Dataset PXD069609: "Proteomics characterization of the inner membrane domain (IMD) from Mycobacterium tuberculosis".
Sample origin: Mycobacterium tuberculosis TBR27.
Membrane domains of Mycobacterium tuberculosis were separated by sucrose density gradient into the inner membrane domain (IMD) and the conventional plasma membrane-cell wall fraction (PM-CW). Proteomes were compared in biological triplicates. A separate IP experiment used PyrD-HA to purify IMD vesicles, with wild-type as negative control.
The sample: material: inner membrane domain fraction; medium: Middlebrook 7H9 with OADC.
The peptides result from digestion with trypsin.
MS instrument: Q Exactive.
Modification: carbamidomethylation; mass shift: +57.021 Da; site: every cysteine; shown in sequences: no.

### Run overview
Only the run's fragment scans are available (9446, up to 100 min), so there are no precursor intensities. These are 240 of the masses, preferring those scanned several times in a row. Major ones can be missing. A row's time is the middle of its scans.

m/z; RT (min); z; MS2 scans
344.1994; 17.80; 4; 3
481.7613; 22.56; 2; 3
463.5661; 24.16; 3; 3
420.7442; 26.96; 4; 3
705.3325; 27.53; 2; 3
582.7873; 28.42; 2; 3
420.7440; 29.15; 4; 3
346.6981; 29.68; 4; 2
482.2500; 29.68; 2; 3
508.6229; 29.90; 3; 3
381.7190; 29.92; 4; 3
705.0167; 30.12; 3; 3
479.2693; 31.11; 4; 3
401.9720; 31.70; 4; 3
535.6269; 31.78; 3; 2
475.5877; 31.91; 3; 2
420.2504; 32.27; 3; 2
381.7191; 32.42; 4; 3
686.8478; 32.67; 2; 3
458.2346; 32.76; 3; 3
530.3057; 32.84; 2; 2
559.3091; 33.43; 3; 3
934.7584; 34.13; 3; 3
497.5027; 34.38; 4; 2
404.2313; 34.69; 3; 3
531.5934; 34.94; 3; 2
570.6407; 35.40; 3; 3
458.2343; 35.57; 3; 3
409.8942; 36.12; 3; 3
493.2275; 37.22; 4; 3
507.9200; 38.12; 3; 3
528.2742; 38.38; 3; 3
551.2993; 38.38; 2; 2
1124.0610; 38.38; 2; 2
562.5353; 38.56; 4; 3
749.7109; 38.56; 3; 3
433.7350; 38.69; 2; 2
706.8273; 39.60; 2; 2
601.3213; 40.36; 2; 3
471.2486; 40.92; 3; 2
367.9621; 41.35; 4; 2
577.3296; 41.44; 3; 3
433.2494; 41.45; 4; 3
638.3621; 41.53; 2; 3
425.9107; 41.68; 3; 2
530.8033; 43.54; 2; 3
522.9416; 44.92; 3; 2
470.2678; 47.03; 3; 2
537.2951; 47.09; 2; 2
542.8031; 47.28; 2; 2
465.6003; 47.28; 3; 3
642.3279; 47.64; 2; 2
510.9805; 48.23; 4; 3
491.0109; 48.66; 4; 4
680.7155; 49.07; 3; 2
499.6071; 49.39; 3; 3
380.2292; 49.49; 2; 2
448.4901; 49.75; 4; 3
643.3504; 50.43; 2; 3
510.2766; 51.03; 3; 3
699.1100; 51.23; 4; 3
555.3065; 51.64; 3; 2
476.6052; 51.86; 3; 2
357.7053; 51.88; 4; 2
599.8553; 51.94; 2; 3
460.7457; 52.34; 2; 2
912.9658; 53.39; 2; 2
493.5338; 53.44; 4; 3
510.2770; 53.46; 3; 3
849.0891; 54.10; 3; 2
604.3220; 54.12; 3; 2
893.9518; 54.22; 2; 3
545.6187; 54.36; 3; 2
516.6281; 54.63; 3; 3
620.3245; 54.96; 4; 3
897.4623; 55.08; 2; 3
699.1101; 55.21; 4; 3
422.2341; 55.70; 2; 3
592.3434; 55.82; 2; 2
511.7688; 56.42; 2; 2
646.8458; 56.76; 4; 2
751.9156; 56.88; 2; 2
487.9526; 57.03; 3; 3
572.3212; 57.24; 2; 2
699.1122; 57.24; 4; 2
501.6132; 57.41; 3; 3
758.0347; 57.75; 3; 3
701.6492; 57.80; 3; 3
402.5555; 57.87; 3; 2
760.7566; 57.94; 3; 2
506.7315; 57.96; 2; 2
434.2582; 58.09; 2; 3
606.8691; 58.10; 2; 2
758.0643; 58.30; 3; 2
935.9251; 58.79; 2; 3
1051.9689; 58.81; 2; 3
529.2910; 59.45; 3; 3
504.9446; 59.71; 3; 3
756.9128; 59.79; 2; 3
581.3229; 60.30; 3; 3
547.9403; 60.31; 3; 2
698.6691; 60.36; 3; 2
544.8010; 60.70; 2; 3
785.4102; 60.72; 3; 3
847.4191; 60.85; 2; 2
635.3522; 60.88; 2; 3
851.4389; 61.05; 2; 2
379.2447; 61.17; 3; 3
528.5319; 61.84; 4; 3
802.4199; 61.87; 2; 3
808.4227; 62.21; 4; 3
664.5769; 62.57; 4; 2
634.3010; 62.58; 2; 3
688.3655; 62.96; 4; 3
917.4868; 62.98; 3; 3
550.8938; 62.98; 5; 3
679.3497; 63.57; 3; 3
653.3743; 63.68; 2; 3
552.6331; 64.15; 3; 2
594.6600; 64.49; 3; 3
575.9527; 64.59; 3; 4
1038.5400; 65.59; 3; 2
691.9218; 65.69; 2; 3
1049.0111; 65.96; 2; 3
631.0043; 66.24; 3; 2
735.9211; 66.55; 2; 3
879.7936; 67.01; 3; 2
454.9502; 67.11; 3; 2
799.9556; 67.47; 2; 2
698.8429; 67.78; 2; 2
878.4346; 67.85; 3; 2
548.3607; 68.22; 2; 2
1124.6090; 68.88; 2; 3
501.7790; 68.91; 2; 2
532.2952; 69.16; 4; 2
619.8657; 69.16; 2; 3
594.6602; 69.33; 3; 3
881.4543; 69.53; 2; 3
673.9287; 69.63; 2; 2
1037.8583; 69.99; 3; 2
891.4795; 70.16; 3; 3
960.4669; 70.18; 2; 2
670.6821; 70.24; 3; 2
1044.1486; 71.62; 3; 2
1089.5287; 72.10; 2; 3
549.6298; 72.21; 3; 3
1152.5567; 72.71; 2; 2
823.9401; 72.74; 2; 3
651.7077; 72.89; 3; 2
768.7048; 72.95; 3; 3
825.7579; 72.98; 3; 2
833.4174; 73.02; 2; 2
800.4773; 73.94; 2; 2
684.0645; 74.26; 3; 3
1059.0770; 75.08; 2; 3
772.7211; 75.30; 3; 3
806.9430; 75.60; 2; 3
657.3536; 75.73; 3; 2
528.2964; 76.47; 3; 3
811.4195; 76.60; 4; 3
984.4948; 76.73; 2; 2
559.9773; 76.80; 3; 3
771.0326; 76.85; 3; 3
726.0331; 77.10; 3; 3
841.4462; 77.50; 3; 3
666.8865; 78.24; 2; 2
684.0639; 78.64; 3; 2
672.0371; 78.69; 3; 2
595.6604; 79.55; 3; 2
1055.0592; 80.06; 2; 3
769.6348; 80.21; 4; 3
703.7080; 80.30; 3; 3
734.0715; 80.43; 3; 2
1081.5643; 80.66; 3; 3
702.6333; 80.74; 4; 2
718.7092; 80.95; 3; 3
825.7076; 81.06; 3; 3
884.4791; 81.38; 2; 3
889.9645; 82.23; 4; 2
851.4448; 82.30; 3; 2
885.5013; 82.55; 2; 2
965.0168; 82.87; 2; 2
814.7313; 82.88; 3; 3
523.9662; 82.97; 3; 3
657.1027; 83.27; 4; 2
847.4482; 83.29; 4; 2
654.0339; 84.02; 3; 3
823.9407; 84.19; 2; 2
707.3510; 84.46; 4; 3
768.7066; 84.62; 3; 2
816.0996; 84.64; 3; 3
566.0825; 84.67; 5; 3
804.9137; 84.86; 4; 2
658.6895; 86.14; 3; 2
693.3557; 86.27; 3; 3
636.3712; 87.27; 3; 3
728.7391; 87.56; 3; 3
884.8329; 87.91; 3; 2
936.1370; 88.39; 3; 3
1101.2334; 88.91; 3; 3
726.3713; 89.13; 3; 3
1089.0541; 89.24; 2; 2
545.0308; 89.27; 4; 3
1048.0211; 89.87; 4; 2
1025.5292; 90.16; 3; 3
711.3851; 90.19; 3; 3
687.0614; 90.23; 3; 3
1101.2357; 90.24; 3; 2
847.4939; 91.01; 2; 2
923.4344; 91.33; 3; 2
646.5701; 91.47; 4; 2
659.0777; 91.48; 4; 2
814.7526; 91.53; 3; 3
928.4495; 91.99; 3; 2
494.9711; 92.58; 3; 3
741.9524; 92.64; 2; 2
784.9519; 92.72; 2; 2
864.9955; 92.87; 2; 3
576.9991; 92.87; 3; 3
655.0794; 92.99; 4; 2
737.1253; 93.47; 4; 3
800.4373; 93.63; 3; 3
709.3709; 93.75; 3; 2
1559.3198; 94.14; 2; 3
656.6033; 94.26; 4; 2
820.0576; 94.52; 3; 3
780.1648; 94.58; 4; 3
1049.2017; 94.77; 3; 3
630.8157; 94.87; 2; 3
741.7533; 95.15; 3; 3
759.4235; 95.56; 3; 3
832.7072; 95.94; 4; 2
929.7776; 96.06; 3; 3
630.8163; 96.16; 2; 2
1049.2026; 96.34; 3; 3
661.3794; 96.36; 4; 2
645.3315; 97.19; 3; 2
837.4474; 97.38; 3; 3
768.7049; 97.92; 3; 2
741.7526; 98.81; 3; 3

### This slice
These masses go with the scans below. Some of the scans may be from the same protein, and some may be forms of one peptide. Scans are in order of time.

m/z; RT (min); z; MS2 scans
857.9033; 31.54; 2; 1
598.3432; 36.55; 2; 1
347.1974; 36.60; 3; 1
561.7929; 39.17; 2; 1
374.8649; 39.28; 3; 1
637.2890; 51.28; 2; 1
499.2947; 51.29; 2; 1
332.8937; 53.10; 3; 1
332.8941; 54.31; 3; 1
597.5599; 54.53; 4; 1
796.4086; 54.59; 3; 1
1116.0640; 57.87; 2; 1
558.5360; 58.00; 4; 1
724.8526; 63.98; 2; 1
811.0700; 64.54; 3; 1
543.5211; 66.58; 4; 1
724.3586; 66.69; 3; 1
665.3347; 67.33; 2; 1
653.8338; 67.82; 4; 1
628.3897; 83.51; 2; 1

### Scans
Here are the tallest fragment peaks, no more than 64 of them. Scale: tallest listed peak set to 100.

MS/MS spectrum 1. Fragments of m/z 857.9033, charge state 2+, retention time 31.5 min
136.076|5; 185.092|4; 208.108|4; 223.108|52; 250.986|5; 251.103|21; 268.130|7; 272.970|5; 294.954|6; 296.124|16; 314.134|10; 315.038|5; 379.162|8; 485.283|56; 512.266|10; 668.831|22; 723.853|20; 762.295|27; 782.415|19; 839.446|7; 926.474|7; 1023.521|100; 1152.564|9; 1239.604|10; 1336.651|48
Best candidate: SYQPSEPSGPAEPVNR
ID confidence: 99%
Explained peaks:
136.076,Y immonium
185.092,int(PS)
223.108,a2
251.103,b2
296.124,int(PSE-H2O)
314.134,int(PSE)
379.162,b3
485.283,y4
512.266,y10^2
668.831,y13^2
723.853,y14-H2O^2
782.415,y7
839.446,y8
926.474,y9
1023.521,y10
1152.564,y11
1239.604,y12
1336.651,y13

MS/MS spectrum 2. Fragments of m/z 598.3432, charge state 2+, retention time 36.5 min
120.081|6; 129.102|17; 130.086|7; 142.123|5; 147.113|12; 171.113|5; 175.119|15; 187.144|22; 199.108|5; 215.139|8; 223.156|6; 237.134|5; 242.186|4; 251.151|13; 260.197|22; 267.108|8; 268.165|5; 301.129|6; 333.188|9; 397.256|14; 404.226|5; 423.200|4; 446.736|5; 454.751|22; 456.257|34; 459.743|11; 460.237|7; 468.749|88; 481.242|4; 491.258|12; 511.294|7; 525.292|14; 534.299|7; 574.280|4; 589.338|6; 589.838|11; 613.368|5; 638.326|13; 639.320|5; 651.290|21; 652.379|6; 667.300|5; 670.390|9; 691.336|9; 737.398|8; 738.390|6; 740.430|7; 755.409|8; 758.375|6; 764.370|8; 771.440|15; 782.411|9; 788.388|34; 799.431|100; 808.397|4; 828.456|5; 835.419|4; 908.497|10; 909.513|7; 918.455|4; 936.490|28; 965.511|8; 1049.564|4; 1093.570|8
Best candidate: RIADLTEHLK
ID confidence: 99%
Explained peaks:
129.102,y1-H2O
130.086,y1-NH3
147.113,y1
223.156,int(HL-CO)
242.186,y2-H2O
251.151,int(HL)
260.197,y2
267.108,int(EH)
397.256,y3
456.257,b4
459.743,b8-H2O^2
460.237,b8-NH3^2
468.749,b8^2
481.242,int(LTEH)
525.292,b9^2
589.338,parent-H2O^2
652.379,b6-H2O
670.390,b6
740.430,y6
771.440,a7
782.411,b7-NH3
799.431,b7
908.497,a8
909.513,a8+i
936.490,b8
Likely interfering peptide: ITGM[Oxidation]SGHQEVVFSATGR (3+, m/z 598.29): y1 175.119, b2 215.139, y3 333.188, y4 404.226, y5 491.258, y6 638.326, y7 737.398, y9 965.511, y10 1093.570

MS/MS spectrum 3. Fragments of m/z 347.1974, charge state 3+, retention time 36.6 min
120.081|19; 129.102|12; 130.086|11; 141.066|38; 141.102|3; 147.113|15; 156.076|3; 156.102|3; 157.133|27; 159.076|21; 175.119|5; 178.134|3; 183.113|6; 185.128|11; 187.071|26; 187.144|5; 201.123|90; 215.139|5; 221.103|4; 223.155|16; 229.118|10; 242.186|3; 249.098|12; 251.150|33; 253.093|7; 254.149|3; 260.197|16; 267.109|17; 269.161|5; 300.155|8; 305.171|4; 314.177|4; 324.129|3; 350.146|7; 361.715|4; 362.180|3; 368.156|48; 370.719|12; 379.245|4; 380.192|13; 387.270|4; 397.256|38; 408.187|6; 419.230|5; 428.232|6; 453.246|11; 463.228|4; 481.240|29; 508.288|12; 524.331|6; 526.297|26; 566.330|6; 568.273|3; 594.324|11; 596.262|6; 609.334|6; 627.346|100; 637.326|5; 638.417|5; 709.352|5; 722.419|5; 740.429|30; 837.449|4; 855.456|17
Against scan 2, this peptide measures about 156.10 Da lighter. Shared peaks include that scan's y1, y2, y3 and y6. Moved by the same mass: that scan's b4 to 300.155 (b3 here).
Best candidate: IADLTEHLK
ID confidence: 99%
Explained peaks:
129.102,y1-H2O
130.086,y1-NH3
147.113,y1
157.133,a2
159.076,int(AD-CO)
185.128,b2
187.071,int(AD)
187.144,int(LT-CO)
201.123,int(DL-CO)
215.139,int(LT)
223.155,int(HL-CO)
229.118,int(DL)
242.186,y2-H2O
249.098,int(EH-H2O)
251.150,int(HL)
260.197,y2
267.109,int(EH)
300.155,b3
305.171,y5-H2O^2
314.177,y5^2
350.146,int(TEH-H2O)
361.715,y6-H2O^2
362.180,int(EHL-H2O)
368.156,int(TEH)
370.719,y6^2
379.245,y3-H2O
380.192,int(EHL)
397.256,y3
419.230,y7-H2O^2
428.232,y7^2
481.240,int(LTEH)
508.288,y4-H2O
526.297,y4
609.334,y5-H2O
627.346,y5
722.419,y6-H2O
740.429,y6
837.449,y7-H2O
855.456,y7

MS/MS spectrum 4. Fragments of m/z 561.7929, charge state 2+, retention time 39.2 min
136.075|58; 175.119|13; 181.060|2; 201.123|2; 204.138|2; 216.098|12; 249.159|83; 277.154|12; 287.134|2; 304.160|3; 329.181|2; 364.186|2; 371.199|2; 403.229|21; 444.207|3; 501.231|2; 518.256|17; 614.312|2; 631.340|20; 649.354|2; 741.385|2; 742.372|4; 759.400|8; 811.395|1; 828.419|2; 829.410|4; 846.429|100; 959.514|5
Best candidate: YISQIDVER
ID confidence: 99%
Explained peaks:
136.075,Y immonium
175.119,y1
201.123,int(IS)
216.098,int(SQ)
249.159,a2
277.154,b2
287.134,y2-NH3
304.160,y2
329.181,int(ISQ)
364.186,b3
371.199,y6-H2O^2
403.229,y3
444.207,int(SQID)
501.231,y4-NH3
518.256,y4
614.312,y5-NH3
631.340,y5
741.385,y6-H2O
742.372,y6-NH3
759.400,y6
828.419,y7-H2O
829.410,y7-NH3
846.429,y7
959.514,y8

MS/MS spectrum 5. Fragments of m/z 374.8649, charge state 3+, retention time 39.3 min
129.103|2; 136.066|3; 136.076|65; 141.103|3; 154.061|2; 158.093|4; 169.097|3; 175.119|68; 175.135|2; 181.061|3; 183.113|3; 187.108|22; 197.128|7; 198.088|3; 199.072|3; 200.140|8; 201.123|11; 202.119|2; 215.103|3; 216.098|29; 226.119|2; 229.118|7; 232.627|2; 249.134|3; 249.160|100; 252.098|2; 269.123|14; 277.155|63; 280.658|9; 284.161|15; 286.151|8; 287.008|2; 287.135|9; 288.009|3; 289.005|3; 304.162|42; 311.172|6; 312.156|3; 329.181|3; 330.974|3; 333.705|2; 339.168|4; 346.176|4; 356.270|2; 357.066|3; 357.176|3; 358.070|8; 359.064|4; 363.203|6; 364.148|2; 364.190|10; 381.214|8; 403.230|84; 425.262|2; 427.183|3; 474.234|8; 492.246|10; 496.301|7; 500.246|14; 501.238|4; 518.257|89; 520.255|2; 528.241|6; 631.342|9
The same neutral mass as scan 4, at another charge and at about the same time. The peaks in common include that scan's b2, b3, y1, y2, y3, y4 and y5.
Best candidate: YISQIDVER
ID confidence: 99%
Explained peaks:
136.076,Y immonium
158.093,y1-NH3
175.119,y1
183.113,int(IS-H2O)
187.108,int(DV-CO)
198.088,int(SQ-H2O)
201.123,int(IS)
202.119,y3^2
215.103,int(DV)
216.098,int(SQ)
229.118,int(ID)
249.160,a2
277.155,b2
286.151,y2-H2O
287.135,y2-NH3
304.162,y2
311.172,int(ISQ-H2O)
329.181,int(ISQ)
346.176,b3-H2O
357.176,int(QID)
364.190,b3
403.230,y3
474.234,b4-H2O
492.246,b4
500.246,y4-H2O
518.257,y4
631.342,y5

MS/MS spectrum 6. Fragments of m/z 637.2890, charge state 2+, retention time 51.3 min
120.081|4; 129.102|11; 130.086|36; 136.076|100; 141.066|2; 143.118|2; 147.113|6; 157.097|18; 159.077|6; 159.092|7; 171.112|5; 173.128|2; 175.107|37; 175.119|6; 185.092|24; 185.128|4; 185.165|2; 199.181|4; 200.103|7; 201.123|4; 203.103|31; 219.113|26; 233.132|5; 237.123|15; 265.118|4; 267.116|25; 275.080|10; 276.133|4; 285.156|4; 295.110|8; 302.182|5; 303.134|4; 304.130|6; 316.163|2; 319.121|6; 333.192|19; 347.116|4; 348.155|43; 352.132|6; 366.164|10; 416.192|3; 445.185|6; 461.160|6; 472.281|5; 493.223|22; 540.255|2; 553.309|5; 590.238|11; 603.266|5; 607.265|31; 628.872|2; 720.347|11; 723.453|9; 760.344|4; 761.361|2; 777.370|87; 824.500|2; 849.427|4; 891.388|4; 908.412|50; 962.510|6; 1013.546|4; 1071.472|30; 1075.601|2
Best candidate: TTYMGINCWK
ID confidence: 99%
Explained peaks:
129.102,y1-H2O
130.086,y1-NH3
136.076,Y immonium
143.118,int(GI-CO)
147.113,y1
159.092,W immonium
171.112,int(GI)
175.107,a2
185.092,b2-H2O
203.103,b2
237.123,int(TY-CO)
265.118,int(TY)
267.116,int(YM-CO)
275.080,int(NC)
285.156,int(GIN)
295.110,int(YM)
316.163,y2-NH3
319.121,int(CW-CO)
333.192,y2
347.116,int(CW)
348.155,b3-H2O
352.132,int(YMG)
366.164,b3
416.192,int(MGIN)
445.185,int(GINC)
461.160,int(NCW)
493.223,y3
590.238,y4-NH3
607.265,y4
720.347,y5
760.344,y6-NH3
761.361,y6-NH3+i
777.370,y6
891.388,y7-NH3
908.412,y7
1071.472,y8

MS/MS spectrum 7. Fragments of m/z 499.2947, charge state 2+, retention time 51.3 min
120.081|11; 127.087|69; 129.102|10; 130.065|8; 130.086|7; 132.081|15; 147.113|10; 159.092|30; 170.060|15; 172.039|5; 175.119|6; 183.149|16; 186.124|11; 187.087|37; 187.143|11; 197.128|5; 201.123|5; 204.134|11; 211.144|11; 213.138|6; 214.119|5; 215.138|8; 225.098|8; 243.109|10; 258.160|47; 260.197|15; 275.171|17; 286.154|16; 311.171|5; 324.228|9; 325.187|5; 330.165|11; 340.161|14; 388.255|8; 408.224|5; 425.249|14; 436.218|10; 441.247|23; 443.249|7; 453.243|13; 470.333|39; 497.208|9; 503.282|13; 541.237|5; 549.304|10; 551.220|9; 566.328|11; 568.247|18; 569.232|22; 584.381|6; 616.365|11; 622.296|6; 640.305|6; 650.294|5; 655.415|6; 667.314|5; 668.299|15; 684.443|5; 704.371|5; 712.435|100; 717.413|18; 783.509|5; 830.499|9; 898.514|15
Best candidate: VWGANPILK
ID confidence: 99%
Explained peaks:
129.102,y1-H2O
130.086,y1-NH3
147.113,y1
159.092,W immonium
243.109,int(GAN)
258.160,a2
260.197,y2
286.154,b2
324.228,int(PIL)
325.187,int(NPI)
340.161,int(GANP)
441.247,y8-NH3^2
470.333,y4
584.381,y5
655.415,y6
712.435,y7
898.514,y8

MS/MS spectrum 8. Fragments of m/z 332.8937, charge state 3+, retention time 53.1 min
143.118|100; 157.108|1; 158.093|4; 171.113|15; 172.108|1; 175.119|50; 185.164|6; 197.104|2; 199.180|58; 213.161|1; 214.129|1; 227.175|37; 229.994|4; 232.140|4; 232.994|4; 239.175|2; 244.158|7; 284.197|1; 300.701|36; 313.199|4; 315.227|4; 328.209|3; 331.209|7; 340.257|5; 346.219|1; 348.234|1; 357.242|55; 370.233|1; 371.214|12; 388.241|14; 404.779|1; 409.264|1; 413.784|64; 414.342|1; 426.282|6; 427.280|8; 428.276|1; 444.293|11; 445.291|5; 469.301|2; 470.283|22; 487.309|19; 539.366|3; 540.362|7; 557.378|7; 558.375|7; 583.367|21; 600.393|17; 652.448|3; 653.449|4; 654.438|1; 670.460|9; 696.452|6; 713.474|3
Best candidate: GLLLLVGRR
ID confidence: 99%
Explained peaks:
143.118,a2
157.108,y1-H2O
158.093,y1-NH3
171.113,b2
175.119,y1
185.164,int(LV-CO)
199.180,int(LL-CO)
213.161,int(LV)
214.129,int(GR)
227.175,int(LL)
244.158,y4^2
284.197,b3
300.701,y5^2
313.199,int(VGR)
340.257,int(LLL)
357.242,y6^2
370.233,y3-H2O
371.214,y3-NH3
388.241,y3
413.784,y7^2
426.282,int(LVGR)
469.301,y4-H2O
470.283,y4-NH3
487.309,y4
583.367,y5-NH3
600.393,y5
696.452,y6-NH3
713.474,y6

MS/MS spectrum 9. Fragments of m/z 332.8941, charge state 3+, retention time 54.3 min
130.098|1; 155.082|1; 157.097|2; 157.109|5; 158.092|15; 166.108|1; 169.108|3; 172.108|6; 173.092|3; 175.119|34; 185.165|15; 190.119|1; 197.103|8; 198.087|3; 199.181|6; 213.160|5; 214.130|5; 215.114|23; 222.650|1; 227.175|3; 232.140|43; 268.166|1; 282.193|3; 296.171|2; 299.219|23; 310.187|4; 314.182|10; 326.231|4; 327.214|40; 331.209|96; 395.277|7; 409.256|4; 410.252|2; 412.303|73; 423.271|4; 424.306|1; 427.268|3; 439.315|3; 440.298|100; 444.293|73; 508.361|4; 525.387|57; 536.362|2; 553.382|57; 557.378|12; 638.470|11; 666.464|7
Best candidate: RGLLLLVGR
ID confidence: 99%
Explained peaks:
157.097,int(VG)
157.109,y1-H2O
158.092,y1-NH3
166.108,y3^2
175.119,y1
185.165,int(LV-CO)
197.103,b2-NH3
199.181,int(LL-CO)
213.160,int(LV)
214.130,b2
215.114,y2-NH3
222.650,y4^2
227.175,int(LL)
232.140,y2
299.219,a3
310.187,b3-NH3
314.182,y3-NH3
327.214,b3
331.209,y3
412.303,a4
423.271,b4-NH3
427.268,y4-NH3
440.298,b4
444.293,y4
525.387,a5
553.382,b5
557.378,y5
638.470,a6
666.464,b6

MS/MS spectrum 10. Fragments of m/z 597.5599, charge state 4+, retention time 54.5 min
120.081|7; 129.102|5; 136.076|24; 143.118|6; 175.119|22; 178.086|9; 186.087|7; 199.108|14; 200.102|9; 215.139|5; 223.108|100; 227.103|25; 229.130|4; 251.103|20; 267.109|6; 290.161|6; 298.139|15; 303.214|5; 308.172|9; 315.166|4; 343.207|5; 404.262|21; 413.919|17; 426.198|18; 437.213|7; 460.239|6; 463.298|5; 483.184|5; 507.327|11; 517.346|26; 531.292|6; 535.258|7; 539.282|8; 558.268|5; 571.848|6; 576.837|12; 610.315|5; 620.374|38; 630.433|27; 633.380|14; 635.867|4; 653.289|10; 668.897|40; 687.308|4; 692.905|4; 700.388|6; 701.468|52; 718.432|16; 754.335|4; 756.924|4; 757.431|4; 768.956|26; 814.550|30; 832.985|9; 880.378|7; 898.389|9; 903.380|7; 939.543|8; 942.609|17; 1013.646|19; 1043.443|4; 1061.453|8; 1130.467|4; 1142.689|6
Best candidate: SYGLHETDTGSPEAQIALLTKR
ID confidence: 99%
Explained peaks:
136.076,Y immonium
175.119,y1
199.108,int(PE-CO)
200.102,int(AQ)
215.139,int(LT)
223.108,a2
227.103,int(PE)
251.103,b2
267.109,int(HE)
298.139,int(PEA)
303.214,y2
308.172,int(GLH)
404.262,y3
413.919,y11^3
426.198,int(PEAQ)
437.213,int(GLHE)
463.298,y8-NH3^2
483.184,int(HETD)
507.327,y9^2
517.346,y4
539.282,int(PEAQI)
558.268,b5
571.848,y10^2
610.315,int(PEAQIA)
620.374,y11^2
630.433,y5
687.308,b6
701.468,y6
814.550,y7
903.380,b8
942.609,y8
1013.646,y9
1043.443,b10-H2O
1061.453,b10
1130.467,b11-H2O
1142.689,y10

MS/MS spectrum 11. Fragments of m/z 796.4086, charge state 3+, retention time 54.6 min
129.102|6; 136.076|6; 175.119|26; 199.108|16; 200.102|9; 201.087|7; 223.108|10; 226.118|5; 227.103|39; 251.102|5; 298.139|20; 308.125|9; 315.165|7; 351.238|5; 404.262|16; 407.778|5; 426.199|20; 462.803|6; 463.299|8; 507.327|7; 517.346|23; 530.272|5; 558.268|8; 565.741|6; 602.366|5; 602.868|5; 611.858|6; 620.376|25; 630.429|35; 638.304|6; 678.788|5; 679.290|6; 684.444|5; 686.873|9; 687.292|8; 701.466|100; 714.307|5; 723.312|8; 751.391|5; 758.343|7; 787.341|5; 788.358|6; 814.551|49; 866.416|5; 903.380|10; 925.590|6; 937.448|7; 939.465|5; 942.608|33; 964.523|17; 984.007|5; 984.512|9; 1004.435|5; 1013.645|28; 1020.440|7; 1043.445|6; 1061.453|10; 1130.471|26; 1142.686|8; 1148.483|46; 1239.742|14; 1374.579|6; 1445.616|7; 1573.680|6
Same neutral mass as scan 10, in a different charge state and at about the same time. The peaks in common include scan 10's y5, y6, y7, y8, y9, y9^2, y10 and y11^2.
Best candidate: SYGLHETDTGSPEAQIALLTKR
ID confidence: 99%
Explained peaks:
136.076,Y immonium
175.119,y1
199.108,int(PE-CO)
200.102,int(AQ)
201.087,int(EA)
223.108,a2
227.103,int(PE)
251.102,b2
298.139,int(PEA)
308.125,b3
351.238,y6^2
404.262,y3
407.778,y7^2
426.199,int(PEAQ)
462.803,y8-H2O^2
463.299,y8-NH3^2
507.327,y9^2
517.346,y4
530.272,a5
558.268,b5
565.741,b11-H2O^2
611.858,y11-NH3^2
620.376,y11^2
630.429,y5
678.788,b13-H2O^2
679.290,b13-H2O^2+i
684.444,y6-NH3
701.466,y6
714.307,b14-H2O^2
723.312,b14^2
787.341,b15^2
788.358,b7
814.551,y7
903.380,b8
925.590,y8-NH3
942.608,y8
984.007,y18^2
984.512,y18^2+i
1004.435,b9
1013.645,y9
1043.445,b10-H2O
1061.453,b10
1130.471,b11-H2O
1142.686,y10
1148.483,b11
1239.742,y11
1374.579,b13
1445.616,b14
1573.680,b15

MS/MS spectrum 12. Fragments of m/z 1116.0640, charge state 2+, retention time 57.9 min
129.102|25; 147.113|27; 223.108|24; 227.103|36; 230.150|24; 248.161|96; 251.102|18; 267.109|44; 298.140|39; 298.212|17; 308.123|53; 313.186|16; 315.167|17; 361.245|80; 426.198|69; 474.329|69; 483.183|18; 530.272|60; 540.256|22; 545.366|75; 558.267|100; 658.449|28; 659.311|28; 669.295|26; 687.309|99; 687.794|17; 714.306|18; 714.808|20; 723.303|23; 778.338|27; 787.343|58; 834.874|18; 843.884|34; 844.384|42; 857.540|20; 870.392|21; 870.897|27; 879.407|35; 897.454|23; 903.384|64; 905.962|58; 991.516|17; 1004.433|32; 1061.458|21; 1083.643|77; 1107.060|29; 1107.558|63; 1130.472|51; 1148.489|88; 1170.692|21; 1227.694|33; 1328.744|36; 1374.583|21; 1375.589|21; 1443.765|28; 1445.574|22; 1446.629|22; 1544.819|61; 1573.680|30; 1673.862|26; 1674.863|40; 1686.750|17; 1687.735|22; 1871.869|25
Against scan 11, this peptide measures about 156.09 Da lighter. Recurring here: that scan's b5, b8, b9, b10, b11, b13, b15 and b15^2. Shifted by that mass: that scan's y5 to 474.329 (y4 here), y6 to 545.366 (y5 here), y7 to 658.449 (y6 here), y9 to 857.540 (y8 here), y11 to 1083.643 (y10 here).
Best candidate: SYGLHETDTGSPEAQIALLTK
ID confidence: 99%
Explained peaks:
129.102,y1-H2O
147.113,y1
223.108,a2
227.103,int(PE)
230.150,y2-H2O
248.161,y2
251.102,b2
267.109,int(HE)
298.140,int(PEA)
298.212,int(IAL)
308.123,b3
313.186,int(AQI)
361.245,y3
426.198,int(PEAQ)
474.329,y4
483.183,int(HETD)
530.272,a5
540.256,b5-H2O
545.366,y5
558.267,b5
658.449,y6
659.311,a6
669.295,b6-H2O
687.309,b6
687.794,b13^2
714.306,b14-H2O^2
714.808,b14-H2O^2+i
778.338,b15-H2O^2
787.343,b15^2
834.874,b16-H2O^2
843.884,b16^2
844.384,b16^2+i
857.540,y8
870.392,b17-H2O^2
870.897,b17-NH3^2
879.407,b17^2
897.454,y17-NH3^2
903.384,b8
905.962,y17^2
1004.433,b9
1061.458,b10
1083.643,y10
1107.060,parent-H2O^2
1107.558,parent-NH3^2
1130.472,b11-H2O
1148.489,b11
1227.694,y12
1328.744,y13
1374.583,b13
1375.589,b13+i
1443.765,y14
1544.819,y15
1573.680,b15
1673.862,y16
1674.863,y16+i
1686.750,b16
1687.735,b16+i

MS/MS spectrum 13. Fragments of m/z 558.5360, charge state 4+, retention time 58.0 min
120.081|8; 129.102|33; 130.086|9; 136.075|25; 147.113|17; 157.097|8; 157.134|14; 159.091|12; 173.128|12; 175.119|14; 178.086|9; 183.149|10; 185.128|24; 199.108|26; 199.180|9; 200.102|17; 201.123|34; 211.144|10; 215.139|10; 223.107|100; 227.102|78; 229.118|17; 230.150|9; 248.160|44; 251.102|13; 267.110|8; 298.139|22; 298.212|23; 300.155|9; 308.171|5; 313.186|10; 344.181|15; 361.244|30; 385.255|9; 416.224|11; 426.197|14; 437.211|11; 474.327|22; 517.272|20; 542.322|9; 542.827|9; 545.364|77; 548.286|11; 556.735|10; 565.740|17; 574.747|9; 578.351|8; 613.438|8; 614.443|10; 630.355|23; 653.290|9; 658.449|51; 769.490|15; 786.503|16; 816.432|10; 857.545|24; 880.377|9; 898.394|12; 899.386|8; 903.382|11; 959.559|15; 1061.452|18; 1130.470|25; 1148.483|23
The same neutral mass as scan 12, at another charge and at about the same time. Shared peaks include scan 12's b11, y1, y2, y3, y4, y5, y6 and y8.
Best candidate: SYGLHETDTGSPEAQIALLTK
ID confidence: 99%
Explained peaks:
129.102,y1-H2O
130.086,y1-NH3
136.075,Y immonium
147.113,y1
157.134,int(IA-CO)
185.128,int(IA)
199.108,int(PE-CO)
200.102,int(AQ)
215.139,int(LT)
223.107,a2
227.102,int(PE)
230.150,y2-H2O
248.160,y2
251.102,b2
267.110,int(HE)
298.139,int(PEA)
298.212,int(IAL)
308.171,int(GLH)
313.186,int(AQI)
361.244,y3
426.197,int(PEAQ)
437.211,int(GLHE)
474.327,y4
542.322,y10^2
542.827,y10^2+i
545.364,y5
565.740,b11-H2O^2
574.747,b11^2
658.449,y6
786.503,y7
857.545,y8
903.382,b8
1061.452,b10
1130.470,b11-H2O
1148.483,b11

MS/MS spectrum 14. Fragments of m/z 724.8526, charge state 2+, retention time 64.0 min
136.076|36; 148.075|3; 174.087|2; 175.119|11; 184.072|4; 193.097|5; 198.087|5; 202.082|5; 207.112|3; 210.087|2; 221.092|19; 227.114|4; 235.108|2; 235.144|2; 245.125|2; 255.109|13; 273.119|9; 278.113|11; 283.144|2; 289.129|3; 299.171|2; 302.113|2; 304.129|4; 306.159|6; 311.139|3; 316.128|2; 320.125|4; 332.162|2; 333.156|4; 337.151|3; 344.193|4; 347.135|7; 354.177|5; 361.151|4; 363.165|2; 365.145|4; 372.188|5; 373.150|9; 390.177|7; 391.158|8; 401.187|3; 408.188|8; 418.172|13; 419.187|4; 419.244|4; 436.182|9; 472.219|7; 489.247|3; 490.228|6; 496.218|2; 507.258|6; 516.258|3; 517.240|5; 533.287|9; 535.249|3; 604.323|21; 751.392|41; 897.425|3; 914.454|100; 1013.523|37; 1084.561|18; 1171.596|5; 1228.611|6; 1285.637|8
Best candidate: YGGSAVYFANIMR
ID confidence: 99%
Explained peaks:
136.076,Y immonium
175.119,y1
184.072,int(GGS-H2O)
193.097,a2
202.082,int(GGS)
221.092,b2
273.119,int(GGSA)
278.113,b3
283.144,int(YF-CO)
289.129,y2-NH3
299.171,int(ANI)
306.159,y2
311.139,int(YF)
333.156,int(FAN)
337.151,a4
347.135,b4-H2O
365.145,b4
408.188,a5
418.172,b5-H2O
419.244,y3
436.182,b5
496.218,int(YFAN)
507.258,a6
516.258,y4-NH3
517.240,b6-H2O
533.287,y4
535.249,b6
604.323,y5
751.392,y6
897.425,y7-NH3
914.454,y7
1013.523,y8
1084.561,y9
1171.596,y10
1228.611,y11
1285.637,y12

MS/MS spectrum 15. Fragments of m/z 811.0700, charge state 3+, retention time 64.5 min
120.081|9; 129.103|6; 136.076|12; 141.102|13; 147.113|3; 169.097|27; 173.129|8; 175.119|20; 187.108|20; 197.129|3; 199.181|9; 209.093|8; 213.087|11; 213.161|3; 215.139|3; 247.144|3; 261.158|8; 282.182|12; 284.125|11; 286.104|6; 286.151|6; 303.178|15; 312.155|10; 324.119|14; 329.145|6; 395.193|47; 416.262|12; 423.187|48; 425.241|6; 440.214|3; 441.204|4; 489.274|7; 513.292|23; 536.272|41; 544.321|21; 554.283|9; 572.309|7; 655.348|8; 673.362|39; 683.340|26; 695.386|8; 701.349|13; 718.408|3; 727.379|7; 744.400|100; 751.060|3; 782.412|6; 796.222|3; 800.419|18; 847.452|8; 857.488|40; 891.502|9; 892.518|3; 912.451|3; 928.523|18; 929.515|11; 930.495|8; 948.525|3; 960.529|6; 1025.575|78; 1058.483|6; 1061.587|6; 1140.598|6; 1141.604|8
Best candidate: EPDVLFVESSSTDPAIAEQIQR
ID confidence: 99%
Explained peaks:
120.081,F immonium
141.102,int(PA-CO)
169.097,int(PA)
175.119,y1
209.093,b2-H2O
213.087,int(PD)
213.161,int(VL)
247.144,int(FV)
261.158,int(LF)
282.182,int(PAI)
284.125,int(DPA)
286.151,y2-NH3
303.178,y2
312.155,int(PDV)
324.119,b3-H2O
329.145,int(AEQ)
416.262,y3
423.187,b4-H2O
425.241,int(PDVL)
489.274,int(LFVE)
513.292,y9^2
536.272,b5-H2O
544.321,y4
554.283,b5
572.309,int(PDVLF)
655.348,y5-H2O
673.362,y5
683.340,b6-H2O
701.349,b6
727.379,y6-NH3
744.400,y6
782.412,b7-H2O
800.419,b7
857.488,y7
928.523,y8
929.515,y8+i
1025.575,y9
1140.598,y10
1141.604,y10+i

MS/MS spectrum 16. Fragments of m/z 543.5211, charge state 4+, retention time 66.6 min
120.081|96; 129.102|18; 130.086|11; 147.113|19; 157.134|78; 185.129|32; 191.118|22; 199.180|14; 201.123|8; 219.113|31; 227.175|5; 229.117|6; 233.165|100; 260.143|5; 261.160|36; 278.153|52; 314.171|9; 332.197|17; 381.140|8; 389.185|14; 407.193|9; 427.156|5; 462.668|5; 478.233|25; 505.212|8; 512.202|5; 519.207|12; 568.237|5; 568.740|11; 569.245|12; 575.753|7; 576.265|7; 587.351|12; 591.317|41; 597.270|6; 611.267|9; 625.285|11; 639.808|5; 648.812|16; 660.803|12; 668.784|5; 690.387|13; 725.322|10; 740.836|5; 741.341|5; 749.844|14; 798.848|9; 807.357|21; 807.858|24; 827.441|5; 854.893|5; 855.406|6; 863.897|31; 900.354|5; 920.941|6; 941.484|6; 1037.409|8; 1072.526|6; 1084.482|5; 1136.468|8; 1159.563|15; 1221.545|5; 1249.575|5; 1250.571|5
Best candidate: IFAILDSDHSMNHVLAEMK
ID confidence: 99%
Explained peaks:
120.081,F immonium
129.102,y1-H2O
130.086,y1-NH3
147.113,y1
157.134,int(AI-CO)
185.129,int(AI)
191.118,int(FA-CO)
199.180,int(IL-CO)
201.123,int(LD-CO)
219.113,int(FA)
227.175,int(IL)
229.117,int(LD)
233.165,a2
260.143,y2-H2O
261.160,b2
278.153,y2
314.171,int(LAE)
332.197,b3
389.185,y3-H2O
407.193,y3
427.156,int(SDHS)
478.233,y4
576.265,y15^3
591.317,y5
639.808,y11-H2O^2
648.812,y11^2
690.387,y6
740.836,y13-H2O^2
741.341,b13^2
749.844,y13^2
798.848,y14-NH3^2
807.357,y14^2
807.858,y14^2+i
827.441,y7
854.893,y15-H2O^2
855.406,y15-H2O^2+i
863.897,y15^2
941.484,y8
1072.526,y9
1159.563,y10

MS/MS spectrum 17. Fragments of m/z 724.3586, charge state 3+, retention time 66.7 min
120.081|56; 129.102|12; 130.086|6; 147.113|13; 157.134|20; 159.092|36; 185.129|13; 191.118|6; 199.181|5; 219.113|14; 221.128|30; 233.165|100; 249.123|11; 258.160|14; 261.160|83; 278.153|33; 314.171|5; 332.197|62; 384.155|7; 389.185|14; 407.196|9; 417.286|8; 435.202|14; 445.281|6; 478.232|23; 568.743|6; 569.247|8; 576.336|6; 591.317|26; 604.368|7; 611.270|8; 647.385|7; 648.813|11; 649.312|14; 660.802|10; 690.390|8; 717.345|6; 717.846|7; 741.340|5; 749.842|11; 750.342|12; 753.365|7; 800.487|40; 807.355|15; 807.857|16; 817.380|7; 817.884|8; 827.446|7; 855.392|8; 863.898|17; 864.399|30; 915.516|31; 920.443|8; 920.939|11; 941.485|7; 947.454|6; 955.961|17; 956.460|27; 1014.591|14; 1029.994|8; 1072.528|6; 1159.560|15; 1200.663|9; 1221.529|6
Same neutral mass as scan 16, in a different charge state and at about the same time. Recurring here: that scan's y7, y8, y9, y10, y11^2, y13^2, y14^2 and y15^2.
Best candidate: IFAILDSDHSMNHVLAEMK
ID confidence: 99%
Explained peaks:
120.081,F immonium
129.102,y1-H2O
130.086,y1-NH3
147.113,y1
157.134,int(AI-CO)
185.129,int(AI)
191.118,int(FA-CO)
219.113,int(FA)
233.165,a2
261.160,b2
278.153,y2
314.171,int(LAE)
332.197,b3
389.185,y3-H2O
407.196,y3
417.286,a4
445.281,b4
478.232,y4
591.317,y5
648.813,y11^2
649.312,y11^2+i
690.390,y6
741.340,b13^2
749.842,y13^2
750.342,y13^2+i
807.355,y14^2
807.857,y14^2+i
827.446,y7
855.392,y15-NH3^2
863.898,y15^2
864.399,y15^2+i
920.443,y16^2
920.939,y16^2+i
941.485,y8
947.454,b17^2
955.961,y17^2
956.460,y17^2+i
1072.528,y9
1159.560,y10

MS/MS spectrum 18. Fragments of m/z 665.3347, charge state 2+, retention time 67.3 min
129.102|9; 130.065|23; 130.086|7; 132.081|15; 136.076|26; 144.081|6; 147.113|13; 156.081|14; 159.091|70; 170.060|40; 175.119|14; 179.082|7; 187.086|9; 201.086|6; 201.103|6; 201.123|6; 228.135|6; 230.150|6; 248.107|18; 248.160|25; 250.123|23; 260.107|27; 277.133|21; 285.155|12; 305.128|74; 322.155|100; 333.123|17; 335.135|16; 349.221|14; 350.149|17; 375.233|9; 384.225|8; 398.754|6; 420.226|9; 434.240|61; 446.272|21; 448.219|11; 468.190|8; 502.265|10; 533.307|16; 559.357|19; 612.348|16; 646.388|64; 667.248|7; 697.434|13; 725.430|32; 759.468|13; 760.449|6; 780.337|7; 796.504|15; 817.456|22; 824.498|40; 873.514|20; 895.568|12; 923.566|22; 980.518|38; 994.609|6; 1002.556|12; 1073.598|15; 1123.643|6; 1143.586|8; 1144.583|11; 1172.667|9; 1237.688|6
Best candidate: WYYGNLVWTK
ID confidence: 99%
Explained peaks:
129.102,y1-H2O
130.086,y1-NH3
136.076,Y immonium
147.113,y1
159.091,W immonium
228.135,int(NL)
230.150,y2-H2O
248.160,y2
285.155,int(GNL)
322.155,a2
335.135,int(YGN)
350.149,b2
384.225,int(GNLV)
434.240,y3
448.219,int(YGNL)
533.307,y4
646.388,y5
667.248,b5-NH3
780.337,b6-NH3
817.456,y7
980.518,y8
1143.586,y9
1144.583,y9+i
Likely interfering peptide: LLRDNIVVAENLSIASLR (3+, m/z 666.06): y1 175.119, y3 375.233, y4 446.272, y5 559.357, b5 612.348, b6 725.430, y7 759.468, b7 824.498, y8 873.514, b8 923.566, b9 994.609, y9 1002.556, y10 1073.598, b10 1123.643, y11 1172.667, b11 1237.688

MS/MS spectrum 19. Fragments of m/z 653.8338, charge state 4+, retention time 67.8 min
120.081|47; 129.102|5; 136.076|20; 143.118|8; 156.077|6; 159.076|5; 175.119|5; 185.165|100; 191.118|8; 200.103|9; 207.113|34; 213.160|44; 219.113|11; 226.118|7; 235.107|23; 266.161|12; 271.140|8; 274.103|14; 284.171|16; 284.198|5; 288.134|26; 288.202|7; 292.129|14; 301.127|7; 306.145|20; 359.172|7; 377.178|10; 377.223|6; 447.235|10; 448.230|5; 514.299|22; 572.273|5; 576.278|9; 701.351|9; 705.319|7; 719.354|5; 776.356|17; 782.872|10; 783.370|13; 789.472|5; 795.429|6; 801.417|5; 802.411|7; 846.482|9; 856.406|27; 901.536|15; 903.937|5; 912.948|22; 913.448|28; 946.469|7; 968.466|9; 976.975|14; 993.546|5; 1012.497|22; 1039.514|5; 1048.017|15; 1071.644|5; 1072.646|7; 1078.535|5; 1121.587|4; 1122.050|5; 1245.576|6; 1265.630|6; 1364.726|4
Best candidate: LVASFAAQLFYRPSDAVAEEYHK
ID confidence: 99%
Explained peaks:
120.081,F immonium
129.102,y1-H2O
136.076,Y immonium
159.076,int(AS)
185.165,a2
191.118,int(FA-CO)
200.103,int(AQ)
207.113,int(SF-CO)
213.160,b2
219.113,int(FA)
235.107,int(SF)
266.161,y2-H2O
271.140,int(AAQ)
274.103,int(SDA)
284.171,y2
284.198,b3
288.134,int(ASF-H2O)
301.127,int(YH)
306.145,int(ASF)
377.178,int(ASFA)
447.235,y3
448.230,y3+i
576.278,y4
705.319,y5
776.356,y6
782.872,y13^2
783.370,y13^2+i
856.406,y14^2
903.937,y15-H2O^2
912.948,y15^2
913.448,y15^2+i
946.469,y8
968.466,y16-NH3^2
976.975,y16^2
1012.497,y17^2
1039.514,y18-NH3^2
1048.017,y18^2
1245.576,y11

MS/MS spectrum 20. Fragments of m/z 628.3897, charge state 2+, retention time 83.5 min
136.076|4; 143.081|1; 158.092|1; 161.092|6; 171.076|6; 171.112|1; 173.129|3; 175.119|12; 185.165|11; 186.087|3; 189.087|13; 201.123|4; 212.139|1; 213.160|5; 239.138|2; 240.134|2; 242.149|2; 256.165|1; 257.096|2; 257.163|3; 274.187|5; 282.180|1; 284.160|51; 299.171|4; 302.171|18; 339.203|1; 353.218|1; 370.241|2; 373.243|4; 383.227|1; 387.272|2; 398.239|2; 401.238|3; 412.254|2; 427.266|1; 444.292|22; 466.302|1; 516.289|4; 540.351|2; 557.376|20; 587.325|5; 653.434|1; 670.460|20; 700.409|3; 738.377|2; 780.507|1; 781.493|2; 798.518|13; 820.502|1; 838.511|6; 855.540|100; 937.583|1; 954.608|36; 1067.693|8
Best candidate: TSLVGQLIGLVR
ID confidence: 99%
Explained peaks:
158.092,y1-NH3
161.092,a2
171.076,b2-H2O
171.112,int(IG)
173.129,int(SL-CO)
175.119,y1
185.165,int(LV-CO)
186.087,int(GQ)
189.087,b2
201.123,int(SL)
213.160,int(LV)
242.149,int(QL)
257.163,y2-NH3
274.187,y2
284.160,b3-H2O
299.171,int(GQL)
302.171,b3
370.241,y3-NH3
373.243,a4
383.227,b4-H2O
387.272,y3
398.239,int(LVGQ)
401.238,b4
412.254,int(GQLI)
427.266,y4-NH3
444.292,y4
540.351,y5-NH3
557.376,y5
653.434,y6-NH3
670.460,y6
781.493,y7-NH3
798.518,y7
838.511,y8-NH3
855.540,y8
937.583,y9-NH3
954.608,y9
1067.693,y10

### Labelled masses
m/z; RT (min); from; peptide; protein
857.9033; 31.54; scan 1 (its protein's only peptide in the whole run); SYQPSEPSGPAEPVNR; DUF6542 domain-containing protein (A0AB73YGP5) (rests on one peptide)
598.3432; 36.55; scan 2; RIADLTEHLK; rpsO
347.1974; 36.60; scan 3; IADLTEHLK; rpsO
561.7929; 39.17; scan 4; YISQIDVER; rpsO
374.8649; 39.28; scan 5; YISQIDVER; rpsO
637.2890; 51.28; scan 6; TTYMGINCWK; Rv2959c
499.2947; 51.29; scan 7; VWGANPILK; Rv0498
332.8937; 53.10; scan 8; GLLLLVGRR; rpsO
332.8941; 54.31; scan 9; RGLLLLVGR; rpsO
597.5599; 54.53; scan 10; SYGLHETDTGSPEAQIALLTKR; rpsO
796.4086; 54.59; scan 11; SYGLHETDTGSPEAQIALLTKR; rpsO
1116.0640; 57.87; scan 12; SYGLHETDTGSPEAQIALLTK; rpsO
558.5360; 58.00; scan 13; SYGLHETDTGSPEAQIALLTK; rpsO
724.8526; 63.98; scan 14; YGGSAVYFANIMR; Rv2959c
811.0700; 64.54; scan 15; EPDVLFVESSSTDPAIAEQIQR; Rv2959c
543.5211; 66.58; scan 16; IFAILDSDHSMNHVLAEMK; Rv2959c
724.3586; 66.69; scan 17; IFAILDSDHSMNHVLAEMK; Rv2959c
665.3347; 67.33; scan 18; WYYGNLVWTK; Rv2959c
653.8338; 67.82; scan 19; LVASFAAQLFYRPSDAVAEEYHK; Rv2959c
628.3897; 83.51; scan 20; TSLVGQLIGLVR; Rv2959c

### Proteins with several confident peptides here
- Scans 2, 3, 4, 5, 8, 9, 10, 11, 12 and 13: 7 peptides of Small ribosomal subunit protein uS15 (rpsO, P9WH55). These scans cover residues 14-44, 54-63 and 69-77 of its 89 residues.
- Scans 6, 14, 15, 16, 17, 18, 19 and 20: 7 peptides of Rhamnosyl O-methyltransferase (Rv2959c, P9WIM5). These scans cover residues 9-63, 90-102, 127-148 and 157-175 of its 245 residues.